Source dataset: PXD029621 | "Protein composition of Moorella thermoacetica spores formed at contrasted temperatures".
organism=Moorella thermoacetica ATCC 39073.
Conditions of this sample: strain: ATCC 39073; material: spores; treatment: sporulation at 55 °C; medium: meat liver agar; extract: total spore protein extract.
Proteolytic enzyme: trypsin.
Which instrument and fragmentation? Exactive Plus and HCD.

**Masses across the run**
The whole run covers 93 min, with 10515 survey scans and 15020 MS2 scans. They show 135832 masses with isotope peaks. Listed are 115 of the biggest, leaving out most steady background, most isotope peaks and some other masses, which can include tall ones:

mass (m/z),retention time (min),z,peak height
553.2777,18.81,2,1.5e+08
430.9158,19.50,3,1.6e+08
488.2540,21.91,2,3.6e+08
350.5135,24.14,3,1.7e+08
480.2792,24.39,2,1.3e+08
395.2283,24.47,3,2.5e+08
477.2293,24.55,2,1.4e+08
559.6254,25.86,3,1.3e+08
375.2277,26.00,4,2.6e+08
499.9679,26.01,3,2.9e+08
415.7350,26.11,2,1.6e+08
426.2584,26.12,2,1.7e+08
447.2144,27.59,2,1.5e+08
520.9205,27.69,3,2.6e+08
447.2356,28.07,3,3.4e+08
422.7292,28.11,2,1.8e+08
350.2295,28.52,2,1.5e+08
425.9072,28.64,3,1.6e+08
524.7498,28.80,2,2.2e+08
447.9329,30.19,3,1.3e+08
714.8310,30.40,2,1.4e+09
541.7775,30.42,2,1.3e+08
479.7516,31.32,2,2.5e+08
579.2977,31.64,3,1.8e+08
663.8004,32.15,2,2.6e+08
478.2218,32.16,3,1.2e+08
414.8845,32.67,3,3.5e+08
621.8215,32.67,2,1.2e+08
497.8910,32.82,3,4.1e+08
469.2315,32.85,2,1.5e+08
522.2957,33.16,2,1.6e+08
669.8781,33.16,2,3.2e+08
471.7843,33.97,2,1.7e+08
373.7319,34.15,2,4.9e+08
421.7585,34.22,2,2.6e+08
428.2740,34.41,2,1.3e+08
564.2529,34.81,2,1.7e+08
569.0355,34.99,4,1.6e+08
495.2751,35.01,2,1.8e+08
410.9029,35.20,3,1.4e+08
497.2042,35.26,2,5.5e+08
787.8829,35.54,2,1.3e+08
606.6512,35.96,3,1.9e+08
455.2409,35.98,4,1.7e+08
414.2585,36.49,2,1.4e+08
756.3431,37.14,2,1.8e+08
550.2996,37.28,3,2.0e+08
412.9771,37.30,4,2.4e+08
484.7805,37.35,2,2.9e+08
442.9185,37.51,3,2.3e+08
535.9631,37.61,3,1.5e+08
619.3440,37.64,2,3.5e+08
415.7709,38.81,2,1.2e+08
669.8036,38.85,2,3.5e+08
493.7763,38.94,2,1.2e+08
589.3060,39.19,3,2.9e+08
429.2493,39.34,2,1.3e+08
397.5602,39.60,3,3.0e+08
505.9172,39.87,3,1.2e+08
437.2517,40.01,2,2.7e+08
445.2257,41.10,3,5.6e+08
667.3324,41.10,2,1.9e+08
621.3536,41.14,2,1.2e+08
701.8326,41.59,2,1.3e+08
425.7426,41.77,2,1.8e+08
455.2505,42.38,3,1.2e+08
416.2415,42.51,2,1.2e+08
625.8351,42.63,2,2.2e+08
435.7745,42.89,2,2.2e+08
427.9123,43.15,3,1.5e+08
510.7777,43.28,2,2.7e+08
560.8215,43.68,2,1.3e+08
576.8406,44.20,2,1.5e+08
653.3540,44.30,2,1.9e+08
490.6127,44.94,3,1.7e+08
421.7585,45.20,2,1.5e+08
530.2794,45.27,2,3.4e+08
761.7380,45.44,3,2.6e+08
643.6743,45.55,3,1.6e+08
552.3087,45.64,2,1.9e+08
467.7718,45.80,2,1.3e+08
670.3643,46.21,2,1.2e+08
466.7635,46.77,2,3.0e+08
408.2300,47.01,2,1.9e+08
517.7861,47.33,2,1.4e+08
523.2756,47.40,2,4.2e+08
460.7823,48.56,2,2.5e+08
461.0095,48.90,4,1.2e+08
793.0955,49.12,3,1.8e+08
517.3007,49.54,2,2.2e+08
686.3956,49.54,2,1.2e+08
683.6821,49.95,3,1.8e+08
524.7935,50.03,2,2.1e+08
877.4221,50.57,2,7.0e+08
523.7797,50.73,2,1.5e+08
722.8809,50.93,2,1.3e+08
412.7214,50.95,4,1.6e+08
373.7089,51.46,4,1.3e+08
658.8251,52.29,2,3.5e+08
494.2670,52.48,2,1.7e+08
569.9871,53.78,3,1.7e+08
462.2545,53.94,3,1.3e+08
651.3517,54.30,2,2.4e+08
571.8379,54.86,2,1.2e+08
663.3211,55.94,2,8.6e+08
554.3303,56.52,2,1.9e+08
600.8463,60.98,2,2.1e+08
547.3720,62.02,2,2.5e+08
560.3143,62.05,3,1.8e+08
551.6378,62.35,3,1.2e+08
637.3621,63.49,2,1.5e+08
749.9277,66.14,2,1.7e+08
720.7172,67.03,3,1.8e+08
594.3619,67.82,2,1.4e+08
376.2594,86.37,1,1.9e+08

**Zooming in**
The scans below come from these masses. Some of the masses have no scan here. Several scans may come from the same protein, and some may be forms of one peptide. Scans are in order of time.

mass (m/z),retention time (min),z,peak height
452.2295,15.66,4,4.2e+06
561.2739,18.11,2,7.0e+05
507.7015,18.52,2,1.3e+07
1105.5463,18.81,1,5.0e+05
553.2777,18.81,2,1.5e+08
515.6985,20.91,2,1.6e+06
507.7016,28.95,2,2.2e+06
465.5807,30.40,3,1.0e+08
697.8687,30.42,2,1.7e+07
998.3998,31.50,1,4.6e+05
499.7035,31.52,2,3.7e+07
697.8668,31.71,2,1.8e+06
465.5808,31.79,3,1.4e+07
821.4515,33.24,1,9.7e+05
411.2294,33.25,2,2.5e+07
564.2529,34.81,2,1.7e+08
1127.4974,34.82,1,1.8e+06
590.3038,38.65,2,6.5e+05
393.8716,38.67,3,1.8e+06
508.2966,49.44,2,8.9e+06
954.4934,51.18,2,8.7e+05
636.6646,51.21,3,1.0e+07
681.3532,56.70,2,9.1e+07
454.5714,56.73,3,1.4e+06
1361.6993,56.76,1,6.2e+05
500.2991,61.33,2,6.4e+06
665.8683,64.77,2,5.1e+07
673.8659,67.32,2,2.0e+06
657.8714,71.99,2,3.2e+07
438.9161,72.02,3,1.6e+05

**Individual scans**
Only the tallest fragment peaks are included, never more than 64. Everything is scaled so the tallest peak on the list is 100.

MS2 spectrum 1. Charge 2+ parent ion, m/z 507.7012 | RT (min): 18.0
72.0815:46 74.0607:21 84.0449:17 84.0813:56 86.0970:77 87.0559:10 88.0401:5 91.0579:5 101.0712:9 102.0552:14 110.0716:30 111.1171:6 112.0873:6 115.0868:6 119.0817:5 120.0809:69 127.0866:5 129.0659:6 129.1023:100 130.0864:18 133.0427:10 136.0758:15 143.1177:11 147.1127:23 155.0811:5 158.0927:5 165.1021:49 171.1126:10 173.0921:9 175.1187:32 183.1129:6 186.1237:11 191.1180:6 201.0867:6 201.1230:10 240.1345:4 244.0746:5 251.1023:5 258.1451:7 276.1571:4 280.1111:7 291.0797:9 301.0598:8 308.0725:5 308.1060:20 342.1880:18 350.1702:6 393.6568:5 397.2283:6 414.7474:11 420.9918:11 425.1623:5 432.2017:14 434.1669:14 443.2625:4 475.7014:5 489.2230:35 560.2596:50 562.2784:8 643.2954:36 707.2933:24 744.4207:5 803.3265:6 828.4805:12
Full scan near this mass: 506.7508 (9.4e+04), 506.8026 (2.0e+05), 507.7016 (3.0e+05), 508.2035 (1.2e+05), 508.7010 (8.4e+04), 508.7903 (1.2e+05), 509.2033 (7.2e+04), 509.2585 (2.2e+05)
Fragment annotation:
immonium R-NH3 112.0873
immonium F 120.0809
immonium C(cam) 133.0427
y1-NH3 158.0927
y1 175.1187
a2 280.1111
b2 308.1060
y3 432.2017
y7++ 434.1669
precursor-CH4SO++ 475.7014
y4 489.2230
y5 560.2596
y6-CH4SO 643.2954
y6 707.2933
y7-CH4SO 803.3265
Putative IDs:
- FC(cam)M(ox)AGPC(cam)R	99%
Source protein: Carbon monoxide dehydrogenase/acetyl-CoA synthase subunit beta (P27989)

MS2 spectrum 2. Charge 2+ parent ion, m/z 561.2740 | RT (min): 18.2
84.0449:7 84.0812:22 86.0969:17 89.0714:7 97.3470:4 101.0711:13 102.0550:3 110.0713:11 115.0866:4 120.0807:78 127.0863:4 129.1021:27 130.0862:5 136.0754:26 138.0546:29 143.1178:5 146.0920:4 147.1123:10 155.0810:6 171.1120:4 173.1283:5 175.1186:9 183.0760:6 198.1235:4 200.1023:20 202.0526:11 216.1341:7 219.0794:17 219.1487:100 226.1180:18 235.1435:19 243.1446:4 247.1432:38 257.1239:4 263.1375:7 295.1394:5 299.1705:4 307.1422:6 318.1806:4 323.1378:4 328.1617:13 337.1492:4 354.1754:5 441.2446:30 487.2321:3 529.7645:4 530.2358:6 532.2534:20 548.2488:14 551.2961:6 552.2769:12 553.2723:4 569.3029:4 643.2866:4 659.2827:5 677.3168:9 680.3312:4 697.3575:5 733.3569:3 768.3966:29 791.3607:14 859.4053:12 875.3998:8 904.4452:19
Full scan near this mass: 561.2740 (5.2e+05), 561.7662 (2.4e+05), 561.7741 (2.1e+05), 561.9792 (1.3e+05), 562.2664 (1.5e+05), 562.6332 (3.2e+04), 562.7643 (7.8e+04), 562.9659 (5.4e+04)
Fragment annotation:
immonium Q-NH3 84.0449
immonium K-NH3 84.0812
immonium Q 101.0711
immonium F 120.0807
y1-H2O 129.1021
y1-NH3 130.0862
y1 147.1123
a2 219.1487
b2 247.1432
internal VAQ 299.1705
y2 307.1422
b3 318.1806
internal AQQ 328.1617
y4-H2O 530.2358
y4 548.2488
y5-NH3 659.2827
y7 875.3998
Putative IDs:
- FVAQQP(ox)QC(cam)K	70%
- none of these	30%
Source protein: Carbon monoxide dehydrogenase/acetyl-CoA synthase subunit beta (P27989), if the peptide is right

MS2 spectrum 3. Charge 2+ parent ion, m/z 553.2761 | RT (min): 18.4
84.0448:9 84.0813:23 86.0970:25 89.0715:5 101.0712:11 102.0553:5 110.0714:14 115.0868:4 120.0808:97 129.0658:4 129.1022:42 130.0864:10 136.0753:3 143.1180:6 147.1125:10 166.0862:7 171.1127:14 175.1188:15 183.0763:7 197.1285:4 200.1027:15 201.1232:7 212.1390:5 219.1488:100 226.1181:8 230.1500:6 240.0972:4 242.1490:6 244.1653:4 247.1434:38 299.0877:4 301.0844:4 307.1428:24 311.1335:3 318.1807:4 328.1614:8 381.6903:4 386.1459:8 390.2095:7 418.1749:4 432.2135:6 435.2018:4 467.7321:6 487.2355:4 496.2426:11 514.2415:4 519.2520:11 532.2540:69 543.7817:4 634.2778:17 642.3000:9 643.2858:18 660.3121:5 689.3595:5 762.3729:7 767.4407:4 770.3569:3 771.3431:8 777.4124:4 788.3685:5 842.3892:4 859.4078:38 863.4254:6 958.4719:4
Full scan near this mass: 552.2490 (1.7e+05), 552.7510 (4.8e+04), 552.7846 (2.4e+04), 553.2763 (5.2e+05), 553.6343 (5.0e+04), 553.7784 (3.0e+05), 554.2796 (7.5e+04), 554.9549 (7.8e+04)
Fragment annotation:
immonium Q-NH3 84.0448
immonium K-NH3 84.0813
immonium Q 101.0712
immonium F 120.0808
y1-H2O 129.1022
y1-NH3 130.0864
internal VA-CO 143.1180
y1 147.1125
internal VA 171.1127
internal AQ 200.1027
a2 219.1488
internal QP 226.1181
b2 247.1434
y2 307.1428
b3 318.1807
internal AQQ 328.1614
internal PQC(cam) 386.1459
y3-NH3 418.1749
y3 435.2018
y4-H2O 514.2415
y4 532.2540
y5-NH3 643.2858
y5 660.3121
y6-NH3 771.3431
y6 788.3685
y7 859.4078
y8 958.4719
Putative IDs:
- FVAQQPQC(cam)K	99%
Source protein: Carbon monoxide dehydrogenase/acetyl-CoA synthase subunit beta (P27989)

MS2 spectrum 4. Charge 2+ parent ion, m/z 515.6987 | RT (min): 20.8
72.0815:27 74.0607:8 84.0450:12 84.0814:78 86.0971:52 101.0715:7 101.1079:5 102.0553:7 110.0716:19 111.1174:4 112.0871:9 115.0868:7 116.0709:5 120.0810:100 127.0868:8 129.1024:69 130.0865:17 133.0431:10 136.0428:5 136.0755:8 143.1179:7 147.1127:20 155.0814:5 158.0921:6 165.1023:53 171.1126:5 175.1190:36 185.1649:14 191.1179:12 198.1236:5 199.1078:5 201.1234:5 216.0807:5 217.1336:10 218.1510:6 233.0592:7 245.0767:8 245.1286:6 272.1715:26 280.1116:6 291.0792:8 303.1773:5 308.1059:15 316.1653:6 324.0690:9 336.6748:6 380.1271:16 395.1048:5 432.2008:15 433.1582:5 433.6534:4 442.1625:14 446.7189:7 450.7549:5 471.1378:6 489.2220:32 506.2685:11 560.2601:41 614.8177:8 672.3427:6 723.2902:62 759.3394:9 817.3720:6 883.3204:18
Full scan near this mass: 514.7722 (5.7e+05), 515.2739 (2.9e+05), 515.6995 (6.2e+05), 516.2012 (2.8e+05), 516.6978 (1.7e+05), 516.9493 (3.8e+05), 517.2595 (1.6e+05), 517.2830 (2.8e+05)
Compared with scan 1, the neutral mass is about 16.00 Da heavier. Shared peaks include that scan's b2, y1, y3, y4 and y5. Moved by the same mass, divided by the ion's charge: scan 1's y6 to 723.2902, y7++ to 442.1625.
Fragment annotation:
immonium R-NH3 112.0871
immonium F 120.0810
immonium C(cam) 133.0431
y1-NH3 158.0921
y1 175.1190
a2 280.1116
b2 308.1059
internal C(cam)M(diox)A 395.1048
y3 432.2008
y7-NH3++ 433.6534
y7++ 442.1625
b3 471.1378
y4 489.2220
y5 560.2601
y6 723.2902
y7 883.3204
Putative IDs:
- FC(cam)M(diox)AGPC(cam)R	90%
Source protein: Carbon monoxide dehydrogenase/acetyl-CoA synthase subunit beta (P27989)

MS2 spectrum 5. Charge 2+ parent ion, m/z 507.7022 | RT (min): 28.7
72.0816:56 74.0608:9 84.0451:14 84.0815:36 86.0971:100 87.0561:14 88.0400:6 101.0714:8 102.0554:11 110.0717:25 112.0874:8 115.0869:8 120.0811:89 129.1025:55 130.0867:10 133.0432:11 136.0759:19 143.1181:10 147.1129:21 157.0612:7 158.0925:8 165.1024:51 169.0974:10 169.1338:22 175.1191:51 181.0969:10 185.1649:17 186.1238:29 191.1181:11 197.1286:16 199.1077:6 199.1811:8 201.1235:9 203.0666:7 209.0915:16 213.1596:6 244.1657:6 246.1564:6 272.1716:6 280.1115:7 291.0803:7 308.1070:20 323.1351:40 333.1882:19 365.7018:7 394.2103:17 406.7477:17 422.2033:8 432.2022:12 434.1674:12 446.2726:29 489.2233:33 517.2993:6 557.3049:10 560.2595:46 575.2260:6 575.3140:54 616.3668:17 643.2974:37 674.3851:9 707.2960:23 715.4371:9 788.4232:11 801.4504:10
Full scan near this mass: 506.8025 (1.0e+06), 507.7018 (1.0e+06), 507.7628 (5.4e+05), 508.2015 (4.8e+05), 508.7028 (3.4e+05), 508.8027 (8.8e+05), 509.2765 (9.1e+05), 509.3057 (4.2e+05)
Same precursor as scan 1, but 11 min later. Recurring here: scan 1's b2, y1, y3, y4, y5, y6 and y7++.
Fragment annotation:
immonium R-NH3 112.0874
immonium F 120.0811
immonium C(cam) 133.0432
y1-NH3 158.0925
y1 175.1191
a2 280.1115
b2 308.1070
y3 432.2022
y7++ 434.1674
y4 489.2233
y5 560.2595
y6-CH4SO 643.2974
y6 707.2960
Putative IDs:
- FC(cam)M(ox)AGPC(cam)R	99%
Source protein: Carbon monoxide dehydrogenase/acetyl-CoA synthase subunit beta (P27989)

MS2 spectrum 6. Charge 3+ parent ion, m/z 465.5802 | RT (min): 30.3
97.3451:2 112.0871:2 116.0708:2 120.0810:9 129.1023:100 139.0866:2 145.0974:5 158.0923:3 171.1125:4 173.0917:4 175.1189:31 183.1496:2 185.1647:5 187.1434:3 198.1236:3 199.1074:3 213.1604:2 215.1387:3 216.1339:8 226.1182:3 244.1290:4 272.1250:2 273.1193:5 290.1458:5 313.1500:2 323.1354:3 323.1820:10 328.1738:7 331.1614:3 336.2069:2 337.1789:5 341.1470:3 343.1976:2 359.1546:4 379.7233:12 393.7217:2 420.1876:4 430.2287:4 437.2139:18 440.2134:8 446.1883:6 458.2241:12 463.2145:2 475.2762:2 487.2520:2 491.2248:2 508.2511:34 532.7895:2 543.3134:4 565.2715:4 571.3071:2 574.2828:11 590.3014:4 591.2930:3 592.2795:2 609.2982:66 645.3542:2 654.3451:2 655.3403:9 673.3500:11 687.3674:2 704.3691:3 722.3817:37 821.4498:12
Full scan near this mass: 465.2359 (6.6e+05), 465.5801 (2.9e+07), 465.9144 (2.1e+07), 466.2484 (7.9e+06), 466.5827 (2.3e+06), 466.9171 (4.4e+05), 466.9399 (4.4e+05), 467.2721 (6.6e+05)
Fragment annotation:
immonium R-NH3 112.0871
immonium F 120.0810
internal TA-CO 145.0974
y1-NH3 158.0923
internal TA 173.0917
y1 175.1189
internal VI-CO 185.1647
internal IT-CO 187.1434
b2-H2O 198.1236
b2-NH3 199.1074
internal VI 213.1604
internal IT 215.1387
b2 216.1339
internal KD 244.1290
y2-NH3 273.1193
y2 290.1458
b3-H2O 313.1500
b6-H2O++ 328.1738
b3 331.1614
b6++ 337.1789
internal DKV 343.1976
internal KDD 359.1546
b7++ 393.7217
y3-NH3 420.1876
y3 437.2139
b4 446.1883
internal DDKV 458.2241
y8++ 475.2762
internal KDDK 487.2520
y4-NH3 491.2248
y4 508.2511
y9++ 532.7895
b5 574.2828
y10++ 590.3014
y5-H2O 591.2930
y5 609.2982
a6 645.3542
y11++ 654.3451
b6-H2O 655.3403
b6 673.3500
y6-H2O 704.3691
y6 722.3817
y7 821.4498
Putative IDs:
- SKDDKVITAFDR	99%
Source protein: Carbon monoxide dehydrogenase/acetyl-CoA synthase subunit beta (P27989)

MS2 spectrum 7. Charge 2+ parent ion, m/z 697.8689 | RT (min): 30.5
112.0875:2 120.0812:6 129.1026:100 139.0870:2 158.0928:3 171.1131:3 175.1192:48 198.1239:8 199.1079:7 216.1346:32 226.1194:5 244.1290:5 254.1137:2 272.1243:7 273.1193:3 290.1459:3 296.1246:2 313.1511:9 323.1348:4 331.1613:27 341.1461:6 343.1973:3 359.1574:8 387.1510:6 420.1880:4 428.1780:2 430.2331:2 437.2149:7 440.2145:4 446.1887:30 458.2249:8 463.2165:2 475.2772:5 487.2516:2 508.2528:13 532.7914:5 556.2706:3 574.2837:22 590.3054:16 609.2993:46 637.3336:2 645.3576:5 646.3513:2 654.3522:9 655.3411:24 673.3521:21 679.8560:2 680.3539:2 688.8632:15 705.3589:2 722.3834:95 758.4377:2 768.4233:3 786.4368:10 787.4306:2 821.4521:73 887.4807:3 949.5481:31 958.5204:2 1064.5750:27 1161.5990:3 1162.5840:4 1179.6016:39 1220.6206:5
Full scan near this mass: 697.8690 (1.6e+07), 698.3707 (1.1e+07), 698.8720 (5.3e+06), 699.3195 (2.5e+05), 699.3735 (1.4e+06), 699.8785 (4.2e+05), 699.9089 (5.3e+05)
The same neutral mass as scan 6, in a different charge state and at about the same time. The peaks in common include that scan's y4, y5, y6, y7, y8++, y9++, y10++ and y11++.
Fragment annotation:
immonium R-NH3 112.0875
immonium F 120.0812
y1-NH3 158.0928
y1 175.1192
b2-H2O 198.1239
b2-NH3 199.1079
b2 216.1346
internal KD 244.1290
y2-NH3 273.1193
y2 290.1459
b3-H2O 313.1511
b3 331.1613
internal DKV 343.1973
internal KDD 359.1574
y3-NH3 420.1880
b4-H2O 428.1780
y3 437.2149
b4 446.1887
internal DDKV 458.2249
y8++ 475.2772
internal KDDK 487.2516
y4 508.2528
y9++ 532.7914
b5-H2O 556.2706
b5 574.2837
y10++ 590.3054
y5 609.2993
a6 645.3576
y11++ 654.3522
b6-H2O 655.3411
b6 673.3521
precursor-H2O++ 688.8632
y6-NH3 705.3589
y6 722.3834
a7 758.4377
b7-H2O 768.4233
b7 786.4368
y7 821.4521
b8 887.4807
y8 949.5481
b9 958.5204
y9 1064.5750
y10-H2O 1161.5990
y10-NH3 1162.5840
y10 1179.6016
b11 1220.6206
Putative IDs:
- SKDDKVITAFDR	99%
Source protein: Carbon monoxide dehydrogenase/acetyl-CoA synthase subunit beta (P27989)

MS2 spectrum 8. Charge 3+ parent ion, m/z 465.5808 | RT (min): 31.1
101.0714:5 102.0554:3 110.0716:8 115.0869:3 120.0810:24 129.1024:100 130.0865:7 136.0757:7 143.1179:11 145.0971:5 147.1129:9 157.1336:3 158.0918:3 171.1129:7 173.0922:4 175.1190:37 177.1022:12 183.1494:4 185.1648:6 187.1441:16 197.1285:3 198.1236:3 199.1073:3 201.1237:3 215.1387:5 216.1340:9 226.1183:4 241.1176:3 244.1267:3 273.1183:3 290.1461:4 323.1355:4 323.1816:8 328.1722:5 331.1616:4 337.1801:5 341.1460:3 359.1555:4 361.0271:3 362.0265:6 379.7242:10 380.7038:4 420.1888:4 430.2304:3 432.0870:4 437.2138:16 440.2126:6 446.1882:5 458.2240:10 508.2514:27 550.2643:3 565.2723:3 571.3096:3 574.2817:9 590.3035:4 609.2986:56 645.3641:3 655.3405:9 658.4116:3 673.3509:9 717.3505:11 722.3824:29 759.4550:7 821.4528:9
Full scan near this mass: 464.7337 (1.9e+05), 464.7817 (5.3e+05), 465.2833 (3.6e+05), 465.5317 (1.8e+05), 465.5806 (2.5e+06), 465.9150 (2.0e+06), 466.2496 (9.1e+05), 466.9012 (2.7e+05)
Same precursor as scan 6. The peaks in common include scan 6's y1, y2, y3, y4, y5, y6, y7 and y10++.
Fragment annotation:
immonium F 120.0810
internal TA-CO 145.0971
y1-NH3 158.0918
internal TA 173.0922
y1 175.1190
internal IT-CO 187.1441
internal IT-H2O 197.1285
b2-H2O 198.1236
b2-NH3 199.1073
internal IT 215.1387
b2 216.1340
internal KD 244.1267
y2-NH3 273.1183
y2 290.1461
b6-H2O++ 328.1722
b3 331.1616
b6++ 337.1801
internal KDD 359.1555
y3-NH3 420.1888
y3 437.2138
b4 446.1882
internal DDKV 458.2240
y4 508.2514
b5 574.2817
y10++ 590.3035
y5 609.2986
b6-H2O 655.3405
b6 673.3509
y6 722.3824
y7 821.4528
Putative IDs:
- SKDDKVITAFDR	98%
Source protein: Carbon monoxide dehydrogenase/acetyl-CoA synthase subunit beta (P27989)

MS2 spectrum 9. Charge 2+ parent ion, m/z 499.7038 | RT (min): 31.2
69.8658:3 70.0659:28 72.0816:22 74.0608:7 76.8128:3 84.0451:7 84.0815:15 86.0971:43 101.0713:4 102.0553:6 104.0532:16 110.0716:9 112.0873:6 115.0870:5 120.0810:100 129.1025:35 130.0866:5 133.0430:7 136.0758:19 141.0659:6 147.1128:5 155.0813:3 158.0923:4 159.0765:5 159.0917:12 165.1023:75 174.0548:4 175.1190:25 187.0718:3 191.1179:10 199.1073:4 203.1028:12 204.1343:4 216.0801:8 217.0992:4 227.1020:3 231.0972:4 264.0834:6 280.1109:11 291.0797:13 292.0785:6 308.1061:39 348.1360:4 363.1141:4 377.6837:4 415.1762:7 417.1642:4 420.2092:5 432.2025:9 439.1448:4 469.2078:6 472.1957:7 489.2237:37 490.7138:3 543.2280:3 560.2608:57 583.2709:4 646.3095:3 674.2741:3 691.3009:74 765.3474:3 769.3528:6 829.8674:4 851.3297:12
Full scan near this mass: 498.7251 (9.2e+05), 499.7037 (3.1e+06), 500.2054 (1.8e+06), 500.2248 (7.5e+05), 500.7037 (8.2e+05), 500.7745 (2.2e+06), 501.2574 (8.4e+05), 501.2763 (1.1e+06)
Against scan 1, the neutral mass is about 15.99 Da lighter. The peaks in common include that scan's b2, y1, y3, y4 and y5. Shifted by that mass: that scan's y6 to 691.3009.
Fragment annotation:
immonium P 70.0659
immonium M 104.0532
immonium R-NH3 112.0873
immonium F 120.0810
immonium C(cam) 133.0430
internal GP 155.0813
y1-NH3 158.0923
y1 175.1190
internal C(cam)M-CO 264.0834
a2 280.1109
internal C(cam)M 292.0785
b2 308.1061
internal C(cam)MA 363.1141
y3-NH3 415.1762
y3 432.2025
b3 439.1448
y4-NH3 472.1957
y4 489.2237
y5 560.2608
y6-NH3 674.2741
y6 691.3009
y7 851.3297
Putative IDs:
- FC(cam)MAGPC(cam)R	99%
Source protein: Carbon monoxide dehydrogenase/acetyl-CoA synthase subunit beta (P27989)

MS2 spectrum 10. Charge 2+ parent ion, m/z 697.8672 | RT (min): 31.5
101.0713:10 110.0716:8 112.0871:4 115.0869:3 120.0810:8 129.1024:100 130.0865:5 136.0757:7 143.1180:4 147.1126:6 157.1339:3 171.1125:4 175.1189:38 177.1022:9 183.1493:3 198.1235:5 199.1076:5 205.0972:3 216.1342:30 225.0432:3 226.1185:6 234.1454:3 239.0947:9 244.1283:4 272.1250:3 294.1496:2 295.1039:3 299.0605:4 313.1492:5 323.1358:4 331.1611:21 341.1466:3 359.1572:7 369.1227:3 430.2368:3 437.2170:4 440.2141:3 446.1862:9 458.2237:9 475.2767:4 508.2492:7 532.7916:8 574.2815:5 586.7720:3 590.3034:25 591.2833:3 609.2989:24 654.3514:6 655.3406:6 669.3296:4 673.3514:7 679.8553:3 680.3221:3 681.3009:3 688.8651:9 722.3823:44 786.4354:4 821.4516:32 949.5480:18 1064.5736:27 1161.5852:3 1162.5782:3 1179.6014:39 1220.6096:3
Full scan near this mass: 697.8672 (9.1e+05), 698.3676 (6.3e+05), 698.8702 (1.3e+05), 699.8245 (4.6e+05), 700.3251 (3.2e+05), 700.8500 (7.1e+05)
Same neutral mass as scan 8, in a different charge state and at about the same time. Shared peaks include scan 8's b6, y1, y3, y4, y5, y6, y7 and y10++.
Fragment annotation:
immonium R-NH3 112.0871
immonium F 120.0810
y1 175.1189
b2-H2O 198.1235
b2-NH3 199.1076
b2 216.1342
internal KD 244.1283
b3-H2O 313.1492
b3 331.1611
internal KDD 359.1572
y3 437.2170
b4 446.1862
internal DDKV 458.2237
y8++ 475.2767
y4 508.2492
y9++ 532.7916
b5 574.2815
y10++ 590.3034
y5-H2O 591.2833
y5 609.2989
y11++ 654.3514
b6-H2O 655.3406
b6 673.3514
precursor-H2O++ 688.8651
y6 722.3823
b7 786.4354
y7 821.4516
y8 949.5480
y9 1064.5736
y10-H2O 1161.5852
y10-NH3 1162.5782
y10 1179.6014
b11 1220.6096
Putative IDs:
- SKDDKVITAFDR	99%
Source protein: Carbon monoxide dehydrogenase/acetyl-CoA synthase subunit beta (P27989)

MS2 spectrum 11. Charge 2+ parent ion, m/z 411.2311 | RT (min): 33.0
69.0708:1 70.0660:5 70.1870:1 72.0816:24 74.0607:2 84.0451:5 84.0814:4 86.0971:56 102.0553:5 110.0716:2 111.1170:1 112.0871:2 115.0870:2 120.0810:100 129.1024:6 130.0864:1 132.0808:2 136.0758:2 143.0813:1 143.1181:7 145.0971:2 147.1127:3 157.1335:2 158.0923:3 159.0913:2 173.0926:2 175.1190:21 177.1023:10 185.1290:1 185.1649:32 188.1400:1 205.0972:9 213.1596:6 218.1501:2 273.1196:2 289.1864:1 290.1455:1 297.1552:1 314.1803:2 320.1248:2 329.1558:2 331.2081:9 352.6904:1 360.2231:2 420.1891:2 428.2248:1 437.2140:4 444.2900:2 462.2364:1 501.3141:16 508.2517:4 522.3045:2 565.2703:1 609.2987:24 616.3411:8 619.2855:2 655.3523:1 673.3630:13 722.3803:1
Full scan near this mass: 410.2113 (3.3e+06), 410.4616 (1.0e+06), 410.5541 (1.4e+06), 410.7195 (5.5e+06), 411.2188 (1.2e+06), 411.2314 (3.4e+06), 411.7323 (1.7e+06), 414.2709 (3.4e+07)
Relative to scan 6, this peptide measures about 573.27 Da lighter. The peaks in common include that scan's y1, y2, y3, y4, y5 and y6.
Fragment annotation:
immonium V 72.0816
immonium T 74.0607
immonium L/I 86.0971
immonium R-NH3 112.0871
immonium F 120.0810
internal TA-CO 145.0971
y1-NH3 158.0923
internal TA 173.0926
y1 175.1190
a2 185.1649
b2 213.1596
y2-NH3 273.1196
y2 290.1455
y6-H2O++ 352.6904
y3-NH3 420.1891
y3 437.2140
y4 508.2517
y5 609.2987
y6 722.3803
Putative IDs:
- VITAFDR	99%
Source protein: Carbon monoxide dehydrogenase/acetyl-CoA synthase subunit beta (P27989)

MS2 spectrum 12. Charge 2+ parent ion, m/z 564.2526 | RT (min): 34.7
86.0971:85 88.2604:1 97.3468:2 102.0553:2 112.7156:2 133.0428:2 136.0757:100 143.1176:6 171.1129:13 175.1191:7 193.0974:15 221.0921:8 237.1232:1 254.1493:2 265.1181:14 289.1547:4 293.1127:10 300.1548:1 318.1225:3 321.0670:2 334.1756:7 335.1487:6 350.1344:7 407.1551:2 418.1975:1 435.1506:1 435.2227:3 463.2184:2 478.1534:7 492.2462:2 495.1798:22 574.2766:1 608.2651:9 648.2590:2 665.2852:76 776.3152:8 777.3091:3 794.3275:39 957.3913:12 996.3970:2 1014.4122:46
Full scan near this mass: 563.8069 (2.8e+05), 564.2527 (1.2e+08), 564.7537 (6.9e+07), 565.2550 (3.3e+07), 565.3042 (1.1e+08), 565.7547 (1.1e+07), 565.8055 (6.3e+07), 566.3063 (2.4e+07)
Fragment annotation:
immonium L/I 86.0971
immonium E 102.0553
immonium C(cam) 133.0428
immonium Y 136.0757
a2 143.1176
b2 171.1129
y1 175.1191
internal GY-CO 193.0974
internal GY 221.0921
internal YE-CO 265.1181
internal YE 293.1127
internal EGI 300.1548
y2-NH3 318.1225
internal C(cam)C(cam) 321.0670
b3 334.1756
y2 335.1487
internal GYE 350.1344
internal GYEG 407.1551
a4 435.2227
b4 463.2184
y3-NH3 478.1534
y3 495.1798
y4 608.2651
y5-NH3 648.2590
y5 665.2852
y6-H2O 776.3152
y6 794.3275
y7 957.3913
y8-H2O 996.3970
y8 1014.4122
Putative IDs:
- IGYEGIC(cam)C(cam)R	99%
Source protein: Carbon monoxide dehydrogenase/acetyl-CoA synthase subunit beta (P27989)

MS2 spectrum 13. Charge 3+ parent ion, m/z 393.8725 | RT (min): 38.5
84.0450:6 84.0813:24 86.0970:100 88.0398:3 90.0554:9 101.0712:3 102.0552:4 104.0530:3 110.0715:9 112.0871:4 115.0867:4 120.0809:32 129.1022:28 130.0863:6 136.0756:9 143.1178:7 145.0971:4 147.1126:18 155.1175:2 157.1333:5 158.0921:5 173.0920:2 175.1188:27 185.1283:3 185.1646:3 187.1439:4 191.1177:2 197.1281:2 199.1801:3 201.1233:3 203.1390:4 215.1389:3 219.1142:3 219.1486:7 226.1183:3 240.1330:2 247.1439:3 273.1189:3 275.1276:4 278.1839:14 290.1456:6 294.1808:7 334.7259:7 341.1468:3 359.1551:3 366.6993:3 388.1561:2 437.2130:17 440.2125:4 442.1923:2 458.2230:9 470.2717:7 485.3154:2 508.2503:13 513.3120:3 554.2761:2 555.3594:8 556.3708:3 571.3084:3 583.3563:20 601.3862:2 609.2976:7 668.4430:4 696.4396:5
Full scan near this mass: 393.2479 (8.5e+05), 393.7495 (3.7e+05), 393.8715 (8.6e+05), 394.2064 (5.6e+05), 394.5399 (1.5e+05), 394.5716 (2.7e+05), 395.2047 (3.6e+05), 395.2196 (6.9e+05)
Compared with scan 6, this peptide measures about 215.12 Da lighter. Shared peaks include scan 6's y1, y2, y3, y4 and y5. Moved by the same mass: that scan's b5 to 359.1551 (b3 here), b6 to 458.2230 (b4 here).
Fragment annotation:
immonium K-NH3 84.0813
immonium L/I 86.0970
a1 88.0398
immonium R-NH3 112.0871
immonium F 120.0809
internal TA-CO 145.0971
y1-NH3 158.0921
internal TA 173.0920
y1 175.1188
internal IT-CO 187.1439
internal AF-CO 191.1177
internal IT-H2O 197.1281
internal IT 215.1389
internal AF 219.1142
y2-NH3 273.1189
y2 290.1456
b3-H2O 341.1468
b3 359.1551
y3 437.2130
b4-H2O 440.2125
b4 458.2230
y4 508.2503
b5-NH3 554.2761
b5 571.3084
y5 609.2976
Putative IDs:
- DDKVITAFDR	99%
Source protein: Carbon monoxide dehydrogenase/acetyl-CoA synthase subunit beta (P27989)

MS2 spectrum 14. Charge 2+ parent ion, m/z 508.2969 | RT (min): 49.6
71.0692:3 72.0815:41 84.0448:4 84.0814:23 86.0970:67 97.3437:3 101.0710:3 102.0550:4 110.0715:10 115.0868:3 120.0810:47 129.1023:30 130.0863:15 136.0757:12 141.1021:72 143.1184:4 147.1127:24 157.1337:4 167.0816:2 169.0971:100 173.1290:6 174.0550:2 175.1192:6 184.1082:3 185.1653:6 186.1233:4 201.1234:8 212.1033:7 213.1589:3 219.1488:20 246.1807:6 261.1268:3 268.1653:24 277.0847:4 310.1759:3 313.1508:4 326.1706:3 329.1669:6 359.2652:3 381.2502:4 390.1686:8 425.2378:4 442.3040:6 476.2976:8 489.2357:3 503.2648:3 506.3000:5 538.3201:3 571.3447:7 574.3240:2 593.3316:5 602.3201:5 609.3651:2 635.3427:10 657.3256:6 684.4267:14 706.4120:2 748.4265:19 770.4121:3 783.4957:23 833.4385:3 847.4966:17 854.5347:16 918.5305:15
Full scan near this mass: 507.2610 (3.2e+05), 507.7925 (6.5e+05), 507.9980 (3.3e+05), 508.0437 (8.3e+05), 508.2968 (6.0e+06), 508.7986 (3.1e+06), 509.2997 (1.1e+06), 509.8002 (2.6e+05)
Fragment annotation:
immonium V 72.0815
immonium E-H2O 84.0448
immonium K-NH3 84.0814
immonium L/I 86.0970
immonium E 102.0550
y1-H2O 129.1023
y1-NH3 130.0863
a2 141.1021
y1 147.1127
b2 169.0971
internal VL-CO 185.1653
internal VL 213.1589
y2 246.1807
internal M(ox)L 261.1268
b3 268.1653
internal EM(ox) 277.0847
y3 359.2652
b4 381.2502
internal LEM(ox) 390.1686
y4-CH4SO 442.3040
precursor-CH4SO++ 476.2976
internal VLEM(ox) 489.2357
y4 506.3000
y5-CH4SO 571.3447
b6-CH4SO 593.3316
y5 635.3427
b6 657.3256
y6-CH4SO 684.4267
b7-CH4SO 706.4120
y6 748.4265
b7 770.4121
y7-CH4SO 783.4957
y7 847.4966
y8-CH4SO 854.5347
y8 918.5305
Putative IDs:
- PAVLEM(ox)LVK	99%
Source protein: Carbon monoxide dehydrogenase/acetyl-CoA synthase subunit beta (P27989)

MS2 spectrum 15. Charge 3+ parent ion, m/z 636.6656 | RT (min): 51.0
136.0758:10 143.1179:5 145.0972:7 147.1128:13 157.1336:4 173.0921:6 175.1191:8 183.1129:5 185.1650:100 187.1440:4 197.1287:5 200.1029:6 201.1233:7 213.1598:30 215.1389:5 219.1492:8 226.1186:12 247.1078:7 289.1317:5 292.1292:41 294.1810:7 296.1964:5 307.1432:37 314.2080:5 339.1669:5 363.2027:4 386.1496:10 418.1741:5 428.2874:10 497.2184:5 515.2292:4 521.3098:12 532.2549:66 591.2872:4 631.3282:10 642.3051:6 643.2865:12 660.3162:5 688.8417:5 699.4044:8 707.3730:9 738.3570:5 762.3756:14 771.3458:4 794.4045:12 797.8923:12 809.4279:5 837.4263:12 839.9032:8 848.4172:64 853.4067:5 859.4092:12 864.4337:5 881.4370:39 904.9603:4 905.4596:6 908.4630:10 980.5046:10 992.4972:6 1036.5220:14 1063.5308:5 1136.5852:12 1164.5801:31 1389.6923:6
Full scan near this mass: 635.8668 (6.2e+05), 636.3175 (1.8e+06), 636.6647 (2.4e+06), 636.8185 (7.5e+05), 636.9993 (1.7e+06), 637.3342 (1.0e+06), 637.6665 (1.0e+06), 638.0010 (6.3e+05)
Relative to scan 3, this peptide measures about 802.44 Da heavier. Recurring here: scan 3's y1, y2, y4, y5 and y7.
Fragment annotation:
internal TA-CO 145.0972
y1 147.1128
internal TA 173.0921
a2 185.1650
internal IT-CO 187.1440
internal IT-H2O 197.1287
internal AQ 200.1029
b2 213.1598
internal IT 215.1389
internal QP 226.1186
y2-H2O 289.1317
b3-H2O 296.1964
y2 307.1432
b3 314.2080
internal PQC(cam) 386.1496
y3-NH3 418.1741
y4-NH3 515.2292
y4 532.2549
y10++ 631.3282
y5-NH3 643.2865
y5 660.3162
y11++ 688.8417
y12++ 762.3756
y6-NH3 771.3458
y13++ 797.8923
y14-NH3++ 839.9032
y14++ 848.4172
y7 859.4092
b15++ 881.4370
y15++ 904.9603
y15++ 13C 905.4596
Putative IDs:
- VITAFDRFVAQQPQC(cam)K	99%
Source protein: Carbon monoxide dehydrogenase/acetyl-CoA synthase subunit beta (P27989)

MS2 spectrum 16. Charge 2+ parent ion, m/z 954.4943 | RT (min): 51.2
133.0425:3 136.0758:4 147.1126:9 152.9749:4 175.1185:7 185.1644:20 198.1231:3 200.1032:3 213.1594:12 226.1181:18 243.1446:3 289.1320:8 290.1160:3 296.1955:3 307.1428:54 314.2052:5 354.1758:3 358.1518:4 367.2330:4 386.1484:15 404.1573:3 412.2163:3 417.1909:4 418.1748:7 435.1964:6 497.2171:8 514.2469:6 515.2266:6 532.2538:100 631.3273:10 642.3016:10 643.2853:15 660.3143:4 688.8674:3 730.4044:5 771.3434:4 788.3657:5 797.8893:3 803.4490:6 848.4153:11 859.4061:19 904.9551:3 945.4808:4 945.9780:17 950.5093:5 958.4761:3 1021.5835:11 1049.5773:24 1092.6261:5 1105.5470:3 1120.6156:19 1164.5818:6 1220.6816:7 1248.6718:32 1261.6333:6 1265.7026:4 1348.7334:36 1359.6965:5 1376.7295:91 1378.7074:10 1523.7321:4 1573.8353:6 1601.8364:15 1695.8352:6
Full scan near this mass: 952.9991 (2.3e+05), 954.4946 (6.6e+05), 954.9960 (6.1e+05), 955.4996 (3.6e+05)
The same neutral mass as scan 15, in a different charge state and at about the same time. Shared peaks include scan 15's y2, y4, y5, y7, y10++, y13++, y14++ and y15++.
Fragment annotation:
immonium C(cam) 133.0425
y1 147.1126
a2 185.1644
internal QP-CO 198.1231
internal AQ 200.1032
b2 213.1594
internal QP 226.1181
y2-H2O 289.1320
y2-NH3 290.1160
b3-H2O 296.1955
y2 307.1428
b3 314.2052
internal QQP 354.1758
b4-H2O 367.2330
internal PQC(cam) 386.1484
y3-H2O 417.1909
y3-NH3 418.1748
y3 435.1964
y4-H2O 514.2469
y4-NH3 515.2266
y4 532.2538
y10++ 631.3273
y5-NH3 643.2853
y5 660.3143
b12++ 688.8674
y6-NH3 771.3434
y6 788.3657
y13++ 797.8893
b7 803.4490
y14++ 848.4153
y7 859.4061
y15++ 904.9551
precursor-H2O++ 945.4808
precursor-NH3++ 945.9780
b8 950.5093
y8 958.4761
a9 1021.5835
b9 1049.5773
y9 1105.5470
b10 1120.6156
a11 1220.6816
b11 1248.6718
y10 1261.6333
a12 1348.7334
b12-NH3 1359.6965
b12 1376.7295
y12 1523.7321
a14 1573.8353
b14 1601.8364
y14 1695.8352
Putative IDs:
- VITAFDRFVAQQPQC(cam)K	99%
Source protein: Carbon monoxide dehydrogenase/acetyl-CoA synthase subunit beta (P27989)

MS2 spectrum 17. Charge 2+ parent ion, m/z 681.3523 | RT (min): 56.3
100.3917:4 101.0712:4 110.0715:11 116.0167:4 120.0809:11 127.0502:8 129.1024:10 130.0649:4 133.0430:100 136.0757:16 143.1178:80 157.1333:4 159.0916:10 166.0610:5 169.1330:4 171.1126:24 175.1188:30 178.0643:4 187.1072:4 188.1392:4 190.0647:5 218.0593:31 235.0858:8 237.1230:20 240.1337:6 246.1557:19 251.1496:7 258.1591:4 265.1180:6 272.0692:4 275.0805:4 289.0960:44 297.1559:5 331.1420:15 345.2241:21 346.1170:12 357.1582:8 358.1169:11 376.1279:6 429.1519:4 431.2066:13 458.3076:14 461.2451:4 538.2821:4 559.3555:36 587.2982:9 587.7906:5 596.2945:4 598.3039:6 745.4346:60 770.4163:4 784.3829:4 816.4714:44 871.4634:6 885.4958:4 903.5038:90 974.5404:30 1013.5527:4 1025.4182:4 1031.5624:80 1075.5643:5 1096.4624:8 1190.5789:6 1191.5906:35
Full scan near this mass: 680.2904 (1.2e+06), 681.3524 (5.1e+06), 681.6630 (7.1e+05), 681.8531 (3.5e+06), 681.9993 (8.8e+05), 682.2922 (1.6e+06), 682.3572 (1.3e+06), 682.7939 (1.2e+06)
Fragment annotation:
immonium C(cam) 133.0430
a2 143.1178
immonium W 159.0916
b2 171.1126
y1 175.1188
internal C(cam)G-CO 190.0647
internal C(cam)G 218.0593
y2 246.1557
internal C(cam)GA 289.0960
b3 331.1420
y3 345.2241
internal C(cam)GAS 376.1279
y4 458.3076
y5 559.3555
y11-H2O++ 587.2982
y11-NH3++ 587.7906
y11++ 596.2945
y6 745.4346
y7 816.4714
y8-H2O 885.4958
y8 903.5038
y9 974.5404
y10-H2O 1013.5527
y10 1031.5624
y11 1191.5906
Putative IDs:
- GIC(cam)GASAWTIVAR	99%
Source protein: Carbon monoxide dehydrogenase/acetyl-CoA synthase subunit beta (P27989)

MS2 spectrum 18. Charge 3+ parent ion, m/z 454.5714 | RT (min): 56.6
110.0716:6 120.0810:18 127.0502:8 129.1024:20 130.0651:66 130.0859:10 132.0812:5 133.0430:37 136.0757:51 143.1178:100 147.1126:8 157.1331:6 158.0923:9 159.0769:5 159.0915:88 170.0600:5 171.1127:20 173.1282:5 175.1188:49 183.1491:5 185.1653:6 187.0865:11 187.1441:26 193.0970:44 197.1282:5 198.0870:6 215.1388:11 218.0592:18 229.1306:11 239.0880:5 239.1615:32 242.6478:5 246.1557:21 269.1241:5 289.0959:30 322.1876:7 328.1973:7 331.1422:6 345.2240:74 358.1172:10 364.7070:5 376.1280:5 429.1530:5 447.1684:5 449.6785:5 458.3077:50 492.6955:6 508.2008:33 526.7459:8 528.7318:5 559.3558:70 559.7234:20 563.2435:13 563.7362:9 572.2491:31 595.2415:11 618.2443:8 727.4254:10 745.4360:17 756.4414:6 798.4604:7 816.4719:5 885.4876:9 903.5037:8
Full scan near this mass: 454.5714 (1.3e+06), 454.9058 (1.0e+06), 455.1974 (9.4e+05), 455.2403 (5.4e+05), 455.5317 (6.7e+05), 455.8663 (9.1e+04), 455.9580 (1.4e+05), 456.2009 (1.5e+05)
The same neutral mass as scan 17, in a different charge state and at about the same time. The peaks in common include that scan's y1, y2, y3, y4, y5, y6, y7 and y8.
Fragment annotation:
immonium C(cam) 133.0430
a2 143.1178
y1-NH3 158.0923
internal AS 159.0769
immonium W 159.0915
b2 171.1127
y1 175.1188
internal TI-CO 187.1441
internal TI-H2O 197.1282
internal TI 215.1388
internal C(cam)G 218.0592
y2-NH3 229.1306
y2 246.1557
internal C(cam)GA 289.0959
y3-NH3 328.1973
b3 331.1422
y3 345.2240
y6-NH3++ 364.7070
internal C(cam)GAS 376.1280
y4 458.3077
y5 559.3558
y6-H2O 727.4254
y6 745.4360
y7-H2O 798.4604
y7 816.4719
y8-H2O 885.4876
y8 903.5037
Putative IDs:
- GIC(cam)GASAWTIVAR	99%
Source protein: Carbon monoxide dehydrogenase/acetyl-CoA synthase subunit beta (P27989)

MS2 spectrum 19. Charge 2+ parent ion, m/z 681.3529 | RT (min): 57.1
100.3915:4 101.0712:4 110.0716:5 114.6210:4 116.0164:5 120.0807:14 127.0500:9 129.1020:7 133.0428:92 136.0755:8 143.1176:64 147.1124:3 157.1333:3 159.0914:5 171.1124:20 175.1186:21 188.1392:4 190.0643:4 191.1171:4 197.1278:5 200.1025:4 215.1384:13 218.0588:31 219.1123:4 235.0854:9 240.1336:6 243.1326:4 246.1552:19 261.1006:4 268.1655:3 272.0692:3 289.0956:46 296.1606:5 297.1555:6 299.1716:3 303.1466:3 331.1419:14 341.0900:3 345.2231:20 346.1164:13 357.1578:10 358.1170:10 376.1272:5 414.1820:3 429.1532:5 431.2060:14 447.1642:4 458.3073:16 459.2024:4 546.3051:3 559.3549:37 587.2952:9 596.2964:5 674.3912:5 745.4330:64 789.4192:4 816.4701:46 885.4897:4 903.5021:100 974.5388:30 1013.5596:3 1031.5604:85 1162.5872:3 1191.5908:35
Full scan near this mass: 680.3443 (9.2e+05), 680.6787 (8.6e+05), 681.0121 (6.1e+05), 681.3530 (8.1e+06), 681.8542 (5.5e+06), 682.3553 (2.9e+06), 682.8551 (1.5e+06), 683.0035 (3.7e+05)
The same neutral mass as scan 18, in a different charge state and at about the same time. Recurring here: that scan's y1, y2, y3, y4, y5, y6, y7 and y8.
Fragment annotation:
immonium C(cam) 133.0428
a2 143.1176
immonium W 159.0914
b2 171.1124
y1 175.1186
internal C(cam)G-CO 190.0643
internal TI-H2O 197.1278
internal TI 215.1384
internal C(cam)G 218.0588
y2 246.1552
internal C(cam)GA 289.0956
a3 303.1466
b3 331.1419
y3 345.2231
internal C(cam)GAS 376.1272
a5 431.2060
y4 458.3073
b5 459.2024
y5 559.3549
y11-H2O++ 587.2952
y11++ 596.2964
y6 745.4330
y7 816.4701
y8-H2O 885.4897
y8 903.5021
y9 974.5388
y10 1031.5604
y11 1191.5908
Putative IDs:
- GIC(cam)GASAWTIVAR	99%
Source protein: Carbon monoxide dehydrogenase/acetyl-CoA synthase subunit beta (P27989)

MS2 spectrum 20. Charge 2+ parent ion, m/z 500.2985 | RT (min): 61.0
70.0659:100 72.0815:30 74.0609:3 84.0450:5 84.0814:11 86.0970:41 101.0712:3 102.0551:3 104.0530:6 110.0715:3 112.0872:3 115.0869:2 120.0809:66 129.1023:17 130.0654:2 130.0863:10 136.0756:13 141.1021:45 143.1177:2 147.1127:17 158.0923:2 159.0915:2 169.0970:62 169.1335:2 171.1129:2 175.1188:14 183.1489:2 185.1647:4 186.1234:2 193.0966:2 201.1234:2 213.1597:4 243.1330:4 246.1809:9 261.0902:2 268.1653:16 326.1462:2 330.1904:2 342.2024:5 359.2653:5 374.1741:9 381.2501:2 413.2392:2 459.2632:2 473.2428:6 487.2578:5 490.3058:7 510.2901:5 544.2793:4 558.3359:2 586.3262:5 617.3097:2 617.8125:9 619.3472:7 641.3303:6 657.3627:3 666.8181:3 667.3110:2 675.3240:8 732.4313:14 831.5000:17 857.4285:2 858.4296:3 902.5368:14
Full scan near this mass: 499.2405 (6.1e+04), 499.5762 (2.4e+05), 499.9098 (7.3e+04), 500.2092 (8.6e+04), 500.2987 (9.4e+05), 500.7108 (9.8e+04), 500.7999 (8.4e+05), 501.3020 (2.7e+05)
Against scan 14, this peptide measures about 16.00 Da lighter. Shared peaks include that scan's b2, b3, b4, y1, y2 and y3. Shifted by that mass: that scan's b6 to 641.3303, y4 to 490.3058, y5 to 619.3472, y6 to 732.4313, y7 to 831.5000.
Fragment annotation:
immonium P 70.0659
immonium V 72.0815
immonium E-H2O 84.0450
immonium K-NH3 84.0814
immonium L/I 86.0970
immonium E 102.0551
immonium M 104.0530
y1-H2O 129.1023
y1-NH3 130.0863
a2 141.1021
internal AV-CO 143.1177
y1 147.1127
b2 169.0970
internal AV 171.1129
internal VL-CO 185.1647
internal VL 213.1597
internal LE 243.1330
y2 246.1809
internal EM 261.0902
b3 268.1653
internal VLE 342.2024
y3 359.2653
internal LEM 374.1741
b4 381.2501
internal AVLE 413.2392
internal VLEM 473.2428
internal LEML 487.2578
y4 490.3058
b5 510.2901
y5 619.3472
b6 641.3303
y6 732.4313
y7 831.5000
y8 902.5368
Putative IDs:
- PAVLEMLVK	99%
Source protein: Carbon monoxide dehydrogenase/acetyl-CoA synthase subunit beta (P27989)

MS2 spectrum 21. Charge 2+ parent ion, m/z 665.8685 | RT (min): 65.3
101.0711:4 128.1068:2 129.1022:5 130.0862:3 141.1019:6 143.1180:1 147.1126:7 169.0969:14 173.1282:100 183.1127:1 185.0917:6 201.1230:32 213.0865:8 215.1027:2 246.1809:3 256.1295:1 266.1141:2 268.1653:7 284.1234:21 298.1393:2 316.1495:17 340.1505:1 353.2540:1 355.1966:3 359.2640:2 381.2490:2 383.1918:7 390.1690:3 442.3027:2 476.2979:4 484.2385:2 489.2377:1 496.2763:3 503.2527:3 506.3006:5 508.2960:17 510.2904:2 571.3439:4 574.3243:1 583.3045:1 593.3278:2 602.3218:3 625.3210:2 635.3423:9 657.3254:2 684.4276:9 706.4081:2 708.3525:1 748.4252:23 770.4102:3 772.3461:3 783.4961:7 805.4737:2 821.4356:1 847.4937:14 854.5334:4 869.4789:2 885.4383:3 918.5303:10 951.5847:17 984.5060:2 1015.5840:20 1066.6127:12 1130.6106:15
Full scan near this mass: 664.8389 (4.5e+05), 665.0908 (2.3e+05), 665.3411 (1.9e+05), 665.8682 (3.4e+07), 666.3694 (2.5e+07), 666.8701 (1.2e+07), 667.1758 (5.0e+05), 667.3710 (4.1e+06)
Compared with scan 14, this peptide measures about 315.14 Da heavier. Shared peaks include that scan's y1, y2, y3, y4, y5, y6, y7 and y8. Shifted by that mass: scan 14's b2 to 484.2385 (b5 here), b3 to 583.3045 (b6 here).
Fragment annotation:
y1-H2O 129.1022
y1-NH3 130.0862
internal PA-CO 141.1019
y1 147.1126
internal PA 169.0969
a2 173.1282
b2-H2O 183.1127
internal DP-CO 185.0917
b2 201.1230
internal DP 213.0865
internal VD 215.1027
y2 246.1809
internal PAV 268.1653
internal DPA 284.1234
b3-H2O 298.1393
b3 316.1495
y3 359.2640
internal PAVL 381.2490
internal VDPA 383.1918
internal LEM(ox) 390.1690
y4-CH4SO 442.3027
y9-CH4SO++ 476.2979
b5 484.2385
internal VLEM(ox) 489.2377
internal LEM(ox)L 503.2527
y4 506.3006
y9++ 508.2960
internal PAVLE 510.2904
y5-CH4SO 571.3439
b6 583.3045
y5 635.3423
internal PAVLEM(ox) 657.3254
y6-CH4SO 684.4276
y6 748.4252
y7-CH4SO 783.4961
y7 847.4937
y8-CH4SO 854.5334
y8 918.5303
y9-CH4SO 951.5847
y9 1015.5840
y10-CH4SO 1066.6127
y10 1130.6106
Putative IDs:
- TVDPAVLEM(ox)LVK	99%
Source protein: Carbon monoxide dehydrogenase/acetyl-CoA synthase subunit beta (P27989)

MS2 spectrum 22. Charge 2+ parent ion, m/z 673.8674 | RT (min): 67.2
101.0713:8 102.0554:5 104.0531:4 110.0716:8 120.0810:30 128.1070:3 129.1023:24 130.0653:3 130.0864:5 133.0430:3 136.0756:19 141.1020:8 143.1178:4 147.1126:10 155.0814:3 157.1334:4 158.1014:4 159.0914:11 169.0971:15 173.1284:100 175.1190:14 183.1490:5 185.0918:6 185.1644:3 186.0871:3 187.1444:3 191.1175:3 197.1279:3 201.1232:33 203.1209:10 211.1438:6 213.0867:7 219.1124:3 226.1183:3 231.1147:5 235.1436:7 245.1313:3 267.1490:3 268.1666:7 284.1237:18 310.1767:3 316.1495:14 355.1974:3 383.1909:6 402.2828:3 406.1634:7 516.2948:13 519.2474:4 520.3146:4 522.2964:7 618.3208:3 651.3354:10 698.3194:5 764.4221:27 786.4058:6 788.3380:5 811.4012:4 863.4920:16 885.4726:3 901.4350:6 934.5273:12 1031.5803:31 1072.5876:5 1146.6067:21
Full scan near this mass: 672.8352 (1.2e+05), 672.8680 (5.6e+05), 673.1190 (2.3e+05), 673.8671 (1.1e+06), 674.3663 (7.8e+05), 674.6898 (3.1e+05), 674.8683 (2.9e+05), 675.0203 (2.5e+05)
Relative to scan 21, the neutral mass is about 16.00 Da heavier. Shared peaks include scan 21's b2, b3 and y1. Moved by the same mass: scan 21's y4 to 522.2964, y5 to 651.3354, y6 to 764.4221, y7 to 863.4920, y8 to 934.5273.
Fragment annotation:
immonium E 102.0554
immonium M 104.0531
y1-H2O 129.1023
y1-NH3 130.0864
internal PA-CO 141.1020
y1 147.1126
internal PA 169.0971
a2 173.1284
internal DP-CO 185.0918
b2 201.1232
internal DP 213.0867
internal PAV 268.1666
internal DPA 284.1237
b3 316.1495
internal VDPA 383.1909
internal LEM(diox) 406.1634
y9++ 516.2948
internal LEM(diox)L 519.2474
y4 522.2964
y5 651.3354
y6 764.4221
y7 863.4920
y8 934.5273
y9 1031.5803
y10 1146.6067
Putative IDs:
- TVDPAVLEM(diox)LVK	85%
- none of these	15%
Source protein: Carbon monoxide dehydrogenase/acetyl-CoA synthase subunit beta (P27989)

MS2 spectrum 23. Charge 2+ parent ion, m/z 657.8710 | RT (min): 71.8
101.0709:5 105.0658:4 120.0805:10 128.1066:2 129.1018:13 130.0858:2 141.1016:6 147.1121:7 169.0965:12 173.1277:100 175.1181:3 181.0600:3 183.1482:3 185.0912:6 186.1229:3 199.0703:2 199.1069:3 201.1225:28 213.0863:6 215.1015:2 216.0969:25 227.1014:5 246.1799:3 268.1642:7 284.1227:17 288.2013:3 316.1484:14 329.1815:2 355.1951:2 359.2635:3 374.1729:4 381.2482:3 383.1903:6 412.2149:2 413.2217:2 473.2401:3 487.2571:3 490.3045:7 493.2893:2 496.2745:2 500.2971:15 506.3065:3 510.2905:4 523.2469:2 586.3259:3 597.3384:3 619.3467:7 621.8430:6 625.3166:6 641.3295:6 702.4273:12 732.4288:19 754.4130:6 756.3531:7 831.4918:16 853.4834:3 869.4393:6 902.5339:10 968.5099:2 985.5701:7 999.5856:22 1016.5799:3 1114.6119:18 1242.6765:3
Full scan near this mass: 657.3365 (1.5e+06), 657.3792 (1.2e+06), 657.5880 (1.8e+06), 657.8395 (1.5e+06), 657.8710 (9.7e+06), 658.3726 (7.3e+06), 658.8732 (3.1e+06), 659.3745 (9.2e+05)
Against scan 21, this peptide measures about 16.00 Da lighter. Recurring here: scan 21's b2, b3, y1, y2 and y3. Moved by the same mass: scan 21's y4 to 490.3045, y5 to 619.3467, y6 to 732.4288, y7 to 831.4918, y8 to 902.5339.
Fragment annotation:
y1-H2O 129.1018
y1-NH3 130.0858
internal PA-CO 141.1016
y1 147.1121
internal PA 169.0965
a2 173.1277
internal DP-CO 185.0912
b2 201.1225
internal DP 213.0863
internal VD 215.1015
y2 246.1799
internal PAV 268.1642
internal DPA 284.1227
b3 316.1484
y3 359.2635
internal LEM 374.1729
internal PAVL 381.2482
internal VDPA 383.1903
internal VLEM 473.2401
internal LEML 487.2571
y4 490.3045
y9++ 500.2971
internal PAVLE 510.2905
y5 619.3467
internal PAVLEM 641.3295
y6 732.4288
y7 831.4918
y8 902.5339
y9 999.5856
y10 1114.6119
Putative IDs:
- TVDPAVLEMLVK	99%
Source protein: Carbon monoxide dehydrogenase/acetyl-CoA synthase subunit beta (P27989)

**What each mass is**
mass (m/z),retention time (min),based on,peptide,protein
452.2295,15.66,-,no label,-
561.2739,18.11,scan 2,FVAQQP(ox)QC(cam)K (uncertain),"Carbon monoxide dehydrogenase/acetyl-CoA synthase subunit beta (P27989), if the peptide is right"
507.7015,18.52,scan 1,FC(cam)M(ox)AGPC(cam)R,Carbon monoxide dehydrogenase/acetyl-CoA synthase subunit beta (P27989)
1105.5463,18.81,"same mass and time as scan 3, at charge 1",FVAQQPQC(cam)K,Carbon monoxide dehydrogenase/acetyl-CoA synthase subunit beta (P27989)
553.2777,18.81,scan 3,FVAQQPQC(cam)K,Carbon monoxide dehydrogenase/acetyl-CoA synthase subunit beta (P27989)
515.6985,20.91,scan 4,FC(cam)M(diox)AGPC(cam)R,Carbon monoxide dehydrogenase/acetyl-CoA synthase subunit beta (P27989)
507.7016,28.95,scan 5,FC(cam)M(ox)AGPC(cam)R,Carbon monoxide dehydrogenase/acetyl-CoA synthase subunit beta (P27989)
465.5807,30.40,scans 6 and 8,SKDDKVITAFDR,Carbon monoxide dehydrogenase/acetyl-CoA synthase subunit beta (P27989)
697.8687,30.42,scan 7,SKDDKVITAFDR,Carbon monoxide dehydrogenase/acetyl-CoA synthase subunit beta (P27989)
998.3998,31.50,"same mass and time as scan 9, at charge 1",FC(cam)MAGPC(cam)R,Carbon monoxide dehydrogenase/acetyl-CoA synthase subunit beta (P27989)
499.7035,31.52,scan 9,FC(cam)MAGPC(cam)R,Carbon monoxide dehydrogenase/acetyl-CoA synthase subunit beta (P27989)
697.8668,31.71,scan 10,SKDDKVITAFDR,Carbon monoxide dehydrogenase/acetyl-CoA synthase subunit beta (P27989)
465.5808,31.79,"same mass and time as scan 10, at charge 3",SKDDKVITAFDR,Carbon monoxide dehydrogenase/acetyl-CoA synthase subunit beta (P27989)
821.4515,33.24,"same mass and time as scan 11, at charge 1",VITAFDR,Carbon monoxide dehydrogenase/acetyl-CoA synthase subunit beta (P27989)
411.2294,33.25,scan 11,VITAFDR,Carbon monoxide dehydrogenase/acetyl-CoA synthase subunit beta (P27989)
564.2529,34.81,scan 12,IGYEGIC(cam)C(cam)R,Carbon monoxide dehydrogenase/acetyl-CoA synthase subunit beta (P27989)
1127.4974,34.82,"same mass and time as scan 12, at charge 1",IGYEGIC(cam)C(cam)R,Carbon monoxide dehydrogenase/acetyl-CoA synthase subunit beta (P27989)
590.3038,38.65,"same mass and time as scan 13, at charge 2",DDKVITAFDR,Carbon monoxide dehydrogenase/acetyl-CoA synthase subunit beta (P27989)
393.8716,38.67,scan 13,DDKVITAFDR,Carbon monoxide dehydrogenase/acetyl-CoA synthase subunit beta (P27989)
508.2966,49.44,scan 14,PAVLEM(ox)LVK,Carbon monoxide dehydrogenase/acetyl-CoA synthase subunit beta (P27989)
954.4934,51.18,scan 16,VITAFDRFVAQQPQC(cam)K,Carbon monoxide dehydrogenase/acetyl-CoA synthase subunit beta (P27989)
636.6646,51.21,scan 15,VITAFDRFVAQQPQC(cam)K,Carbon monoxide dehydrogenase/acetyl-CoA synthase subunit beta (P27989)
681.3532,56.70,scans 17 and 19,GIC(cam)GASAWTIVAR,Carbon monoxide dehydrogenase/acetyl-CoA synthase subunit beta (P27989)
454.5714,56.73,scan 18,GIC(cam)GASAWTIVAR,Carbon monoxide dehydrogenase/acetyl-CoA synthase subunit beta (P27989)
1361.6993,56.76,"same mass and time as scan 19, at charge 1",GIC(cam)GASAWTIVAR,Carbon monoxide dehydrogenase/acetyl-CoA synthase subunit beta (P27989)
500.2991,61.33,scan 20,PAVLEMLVK,Carbon monoxide dehydrogenase/acetyl-CoA synthase subunit beta (P27989)
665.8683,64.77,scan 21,TVDPAVLEM(ox)LVK,Carbon monoxide dehydrogenase/acetyl-CoA synthase subunit beta (P27989)
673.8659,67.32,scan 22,TVDPAVLEM(diox)LVK,Carbon monoxide dehydrogenase/acetyl-CoA synthase subunit beta (P27989)
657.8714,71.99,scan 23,TVDPAVLEMLVK,Carbon monoxide dehydrogenase/acetyl-CoA synthase subunit beta (P27989)
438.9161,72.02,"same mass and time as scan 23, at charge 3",TVDPAVLEMLVK,Carbon monoxide dehydrogenase/acetyl-CoA synthase subunit beta (P27989)

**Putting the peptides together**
- Scans 1, 3, 4, 5, 6, 7, 8, 9, 10, 11, 12, 13, 14, 15, 16, 17, 18, 19, 20, 21, 22 and 23: 10 peptides of Carbon monoxide dehydrogenase/acetyl-CoA synthase subunit beta (P27989). These scans cover residues 28-77 and 88-100 of its 674 residues. Scan 2 may belong here too.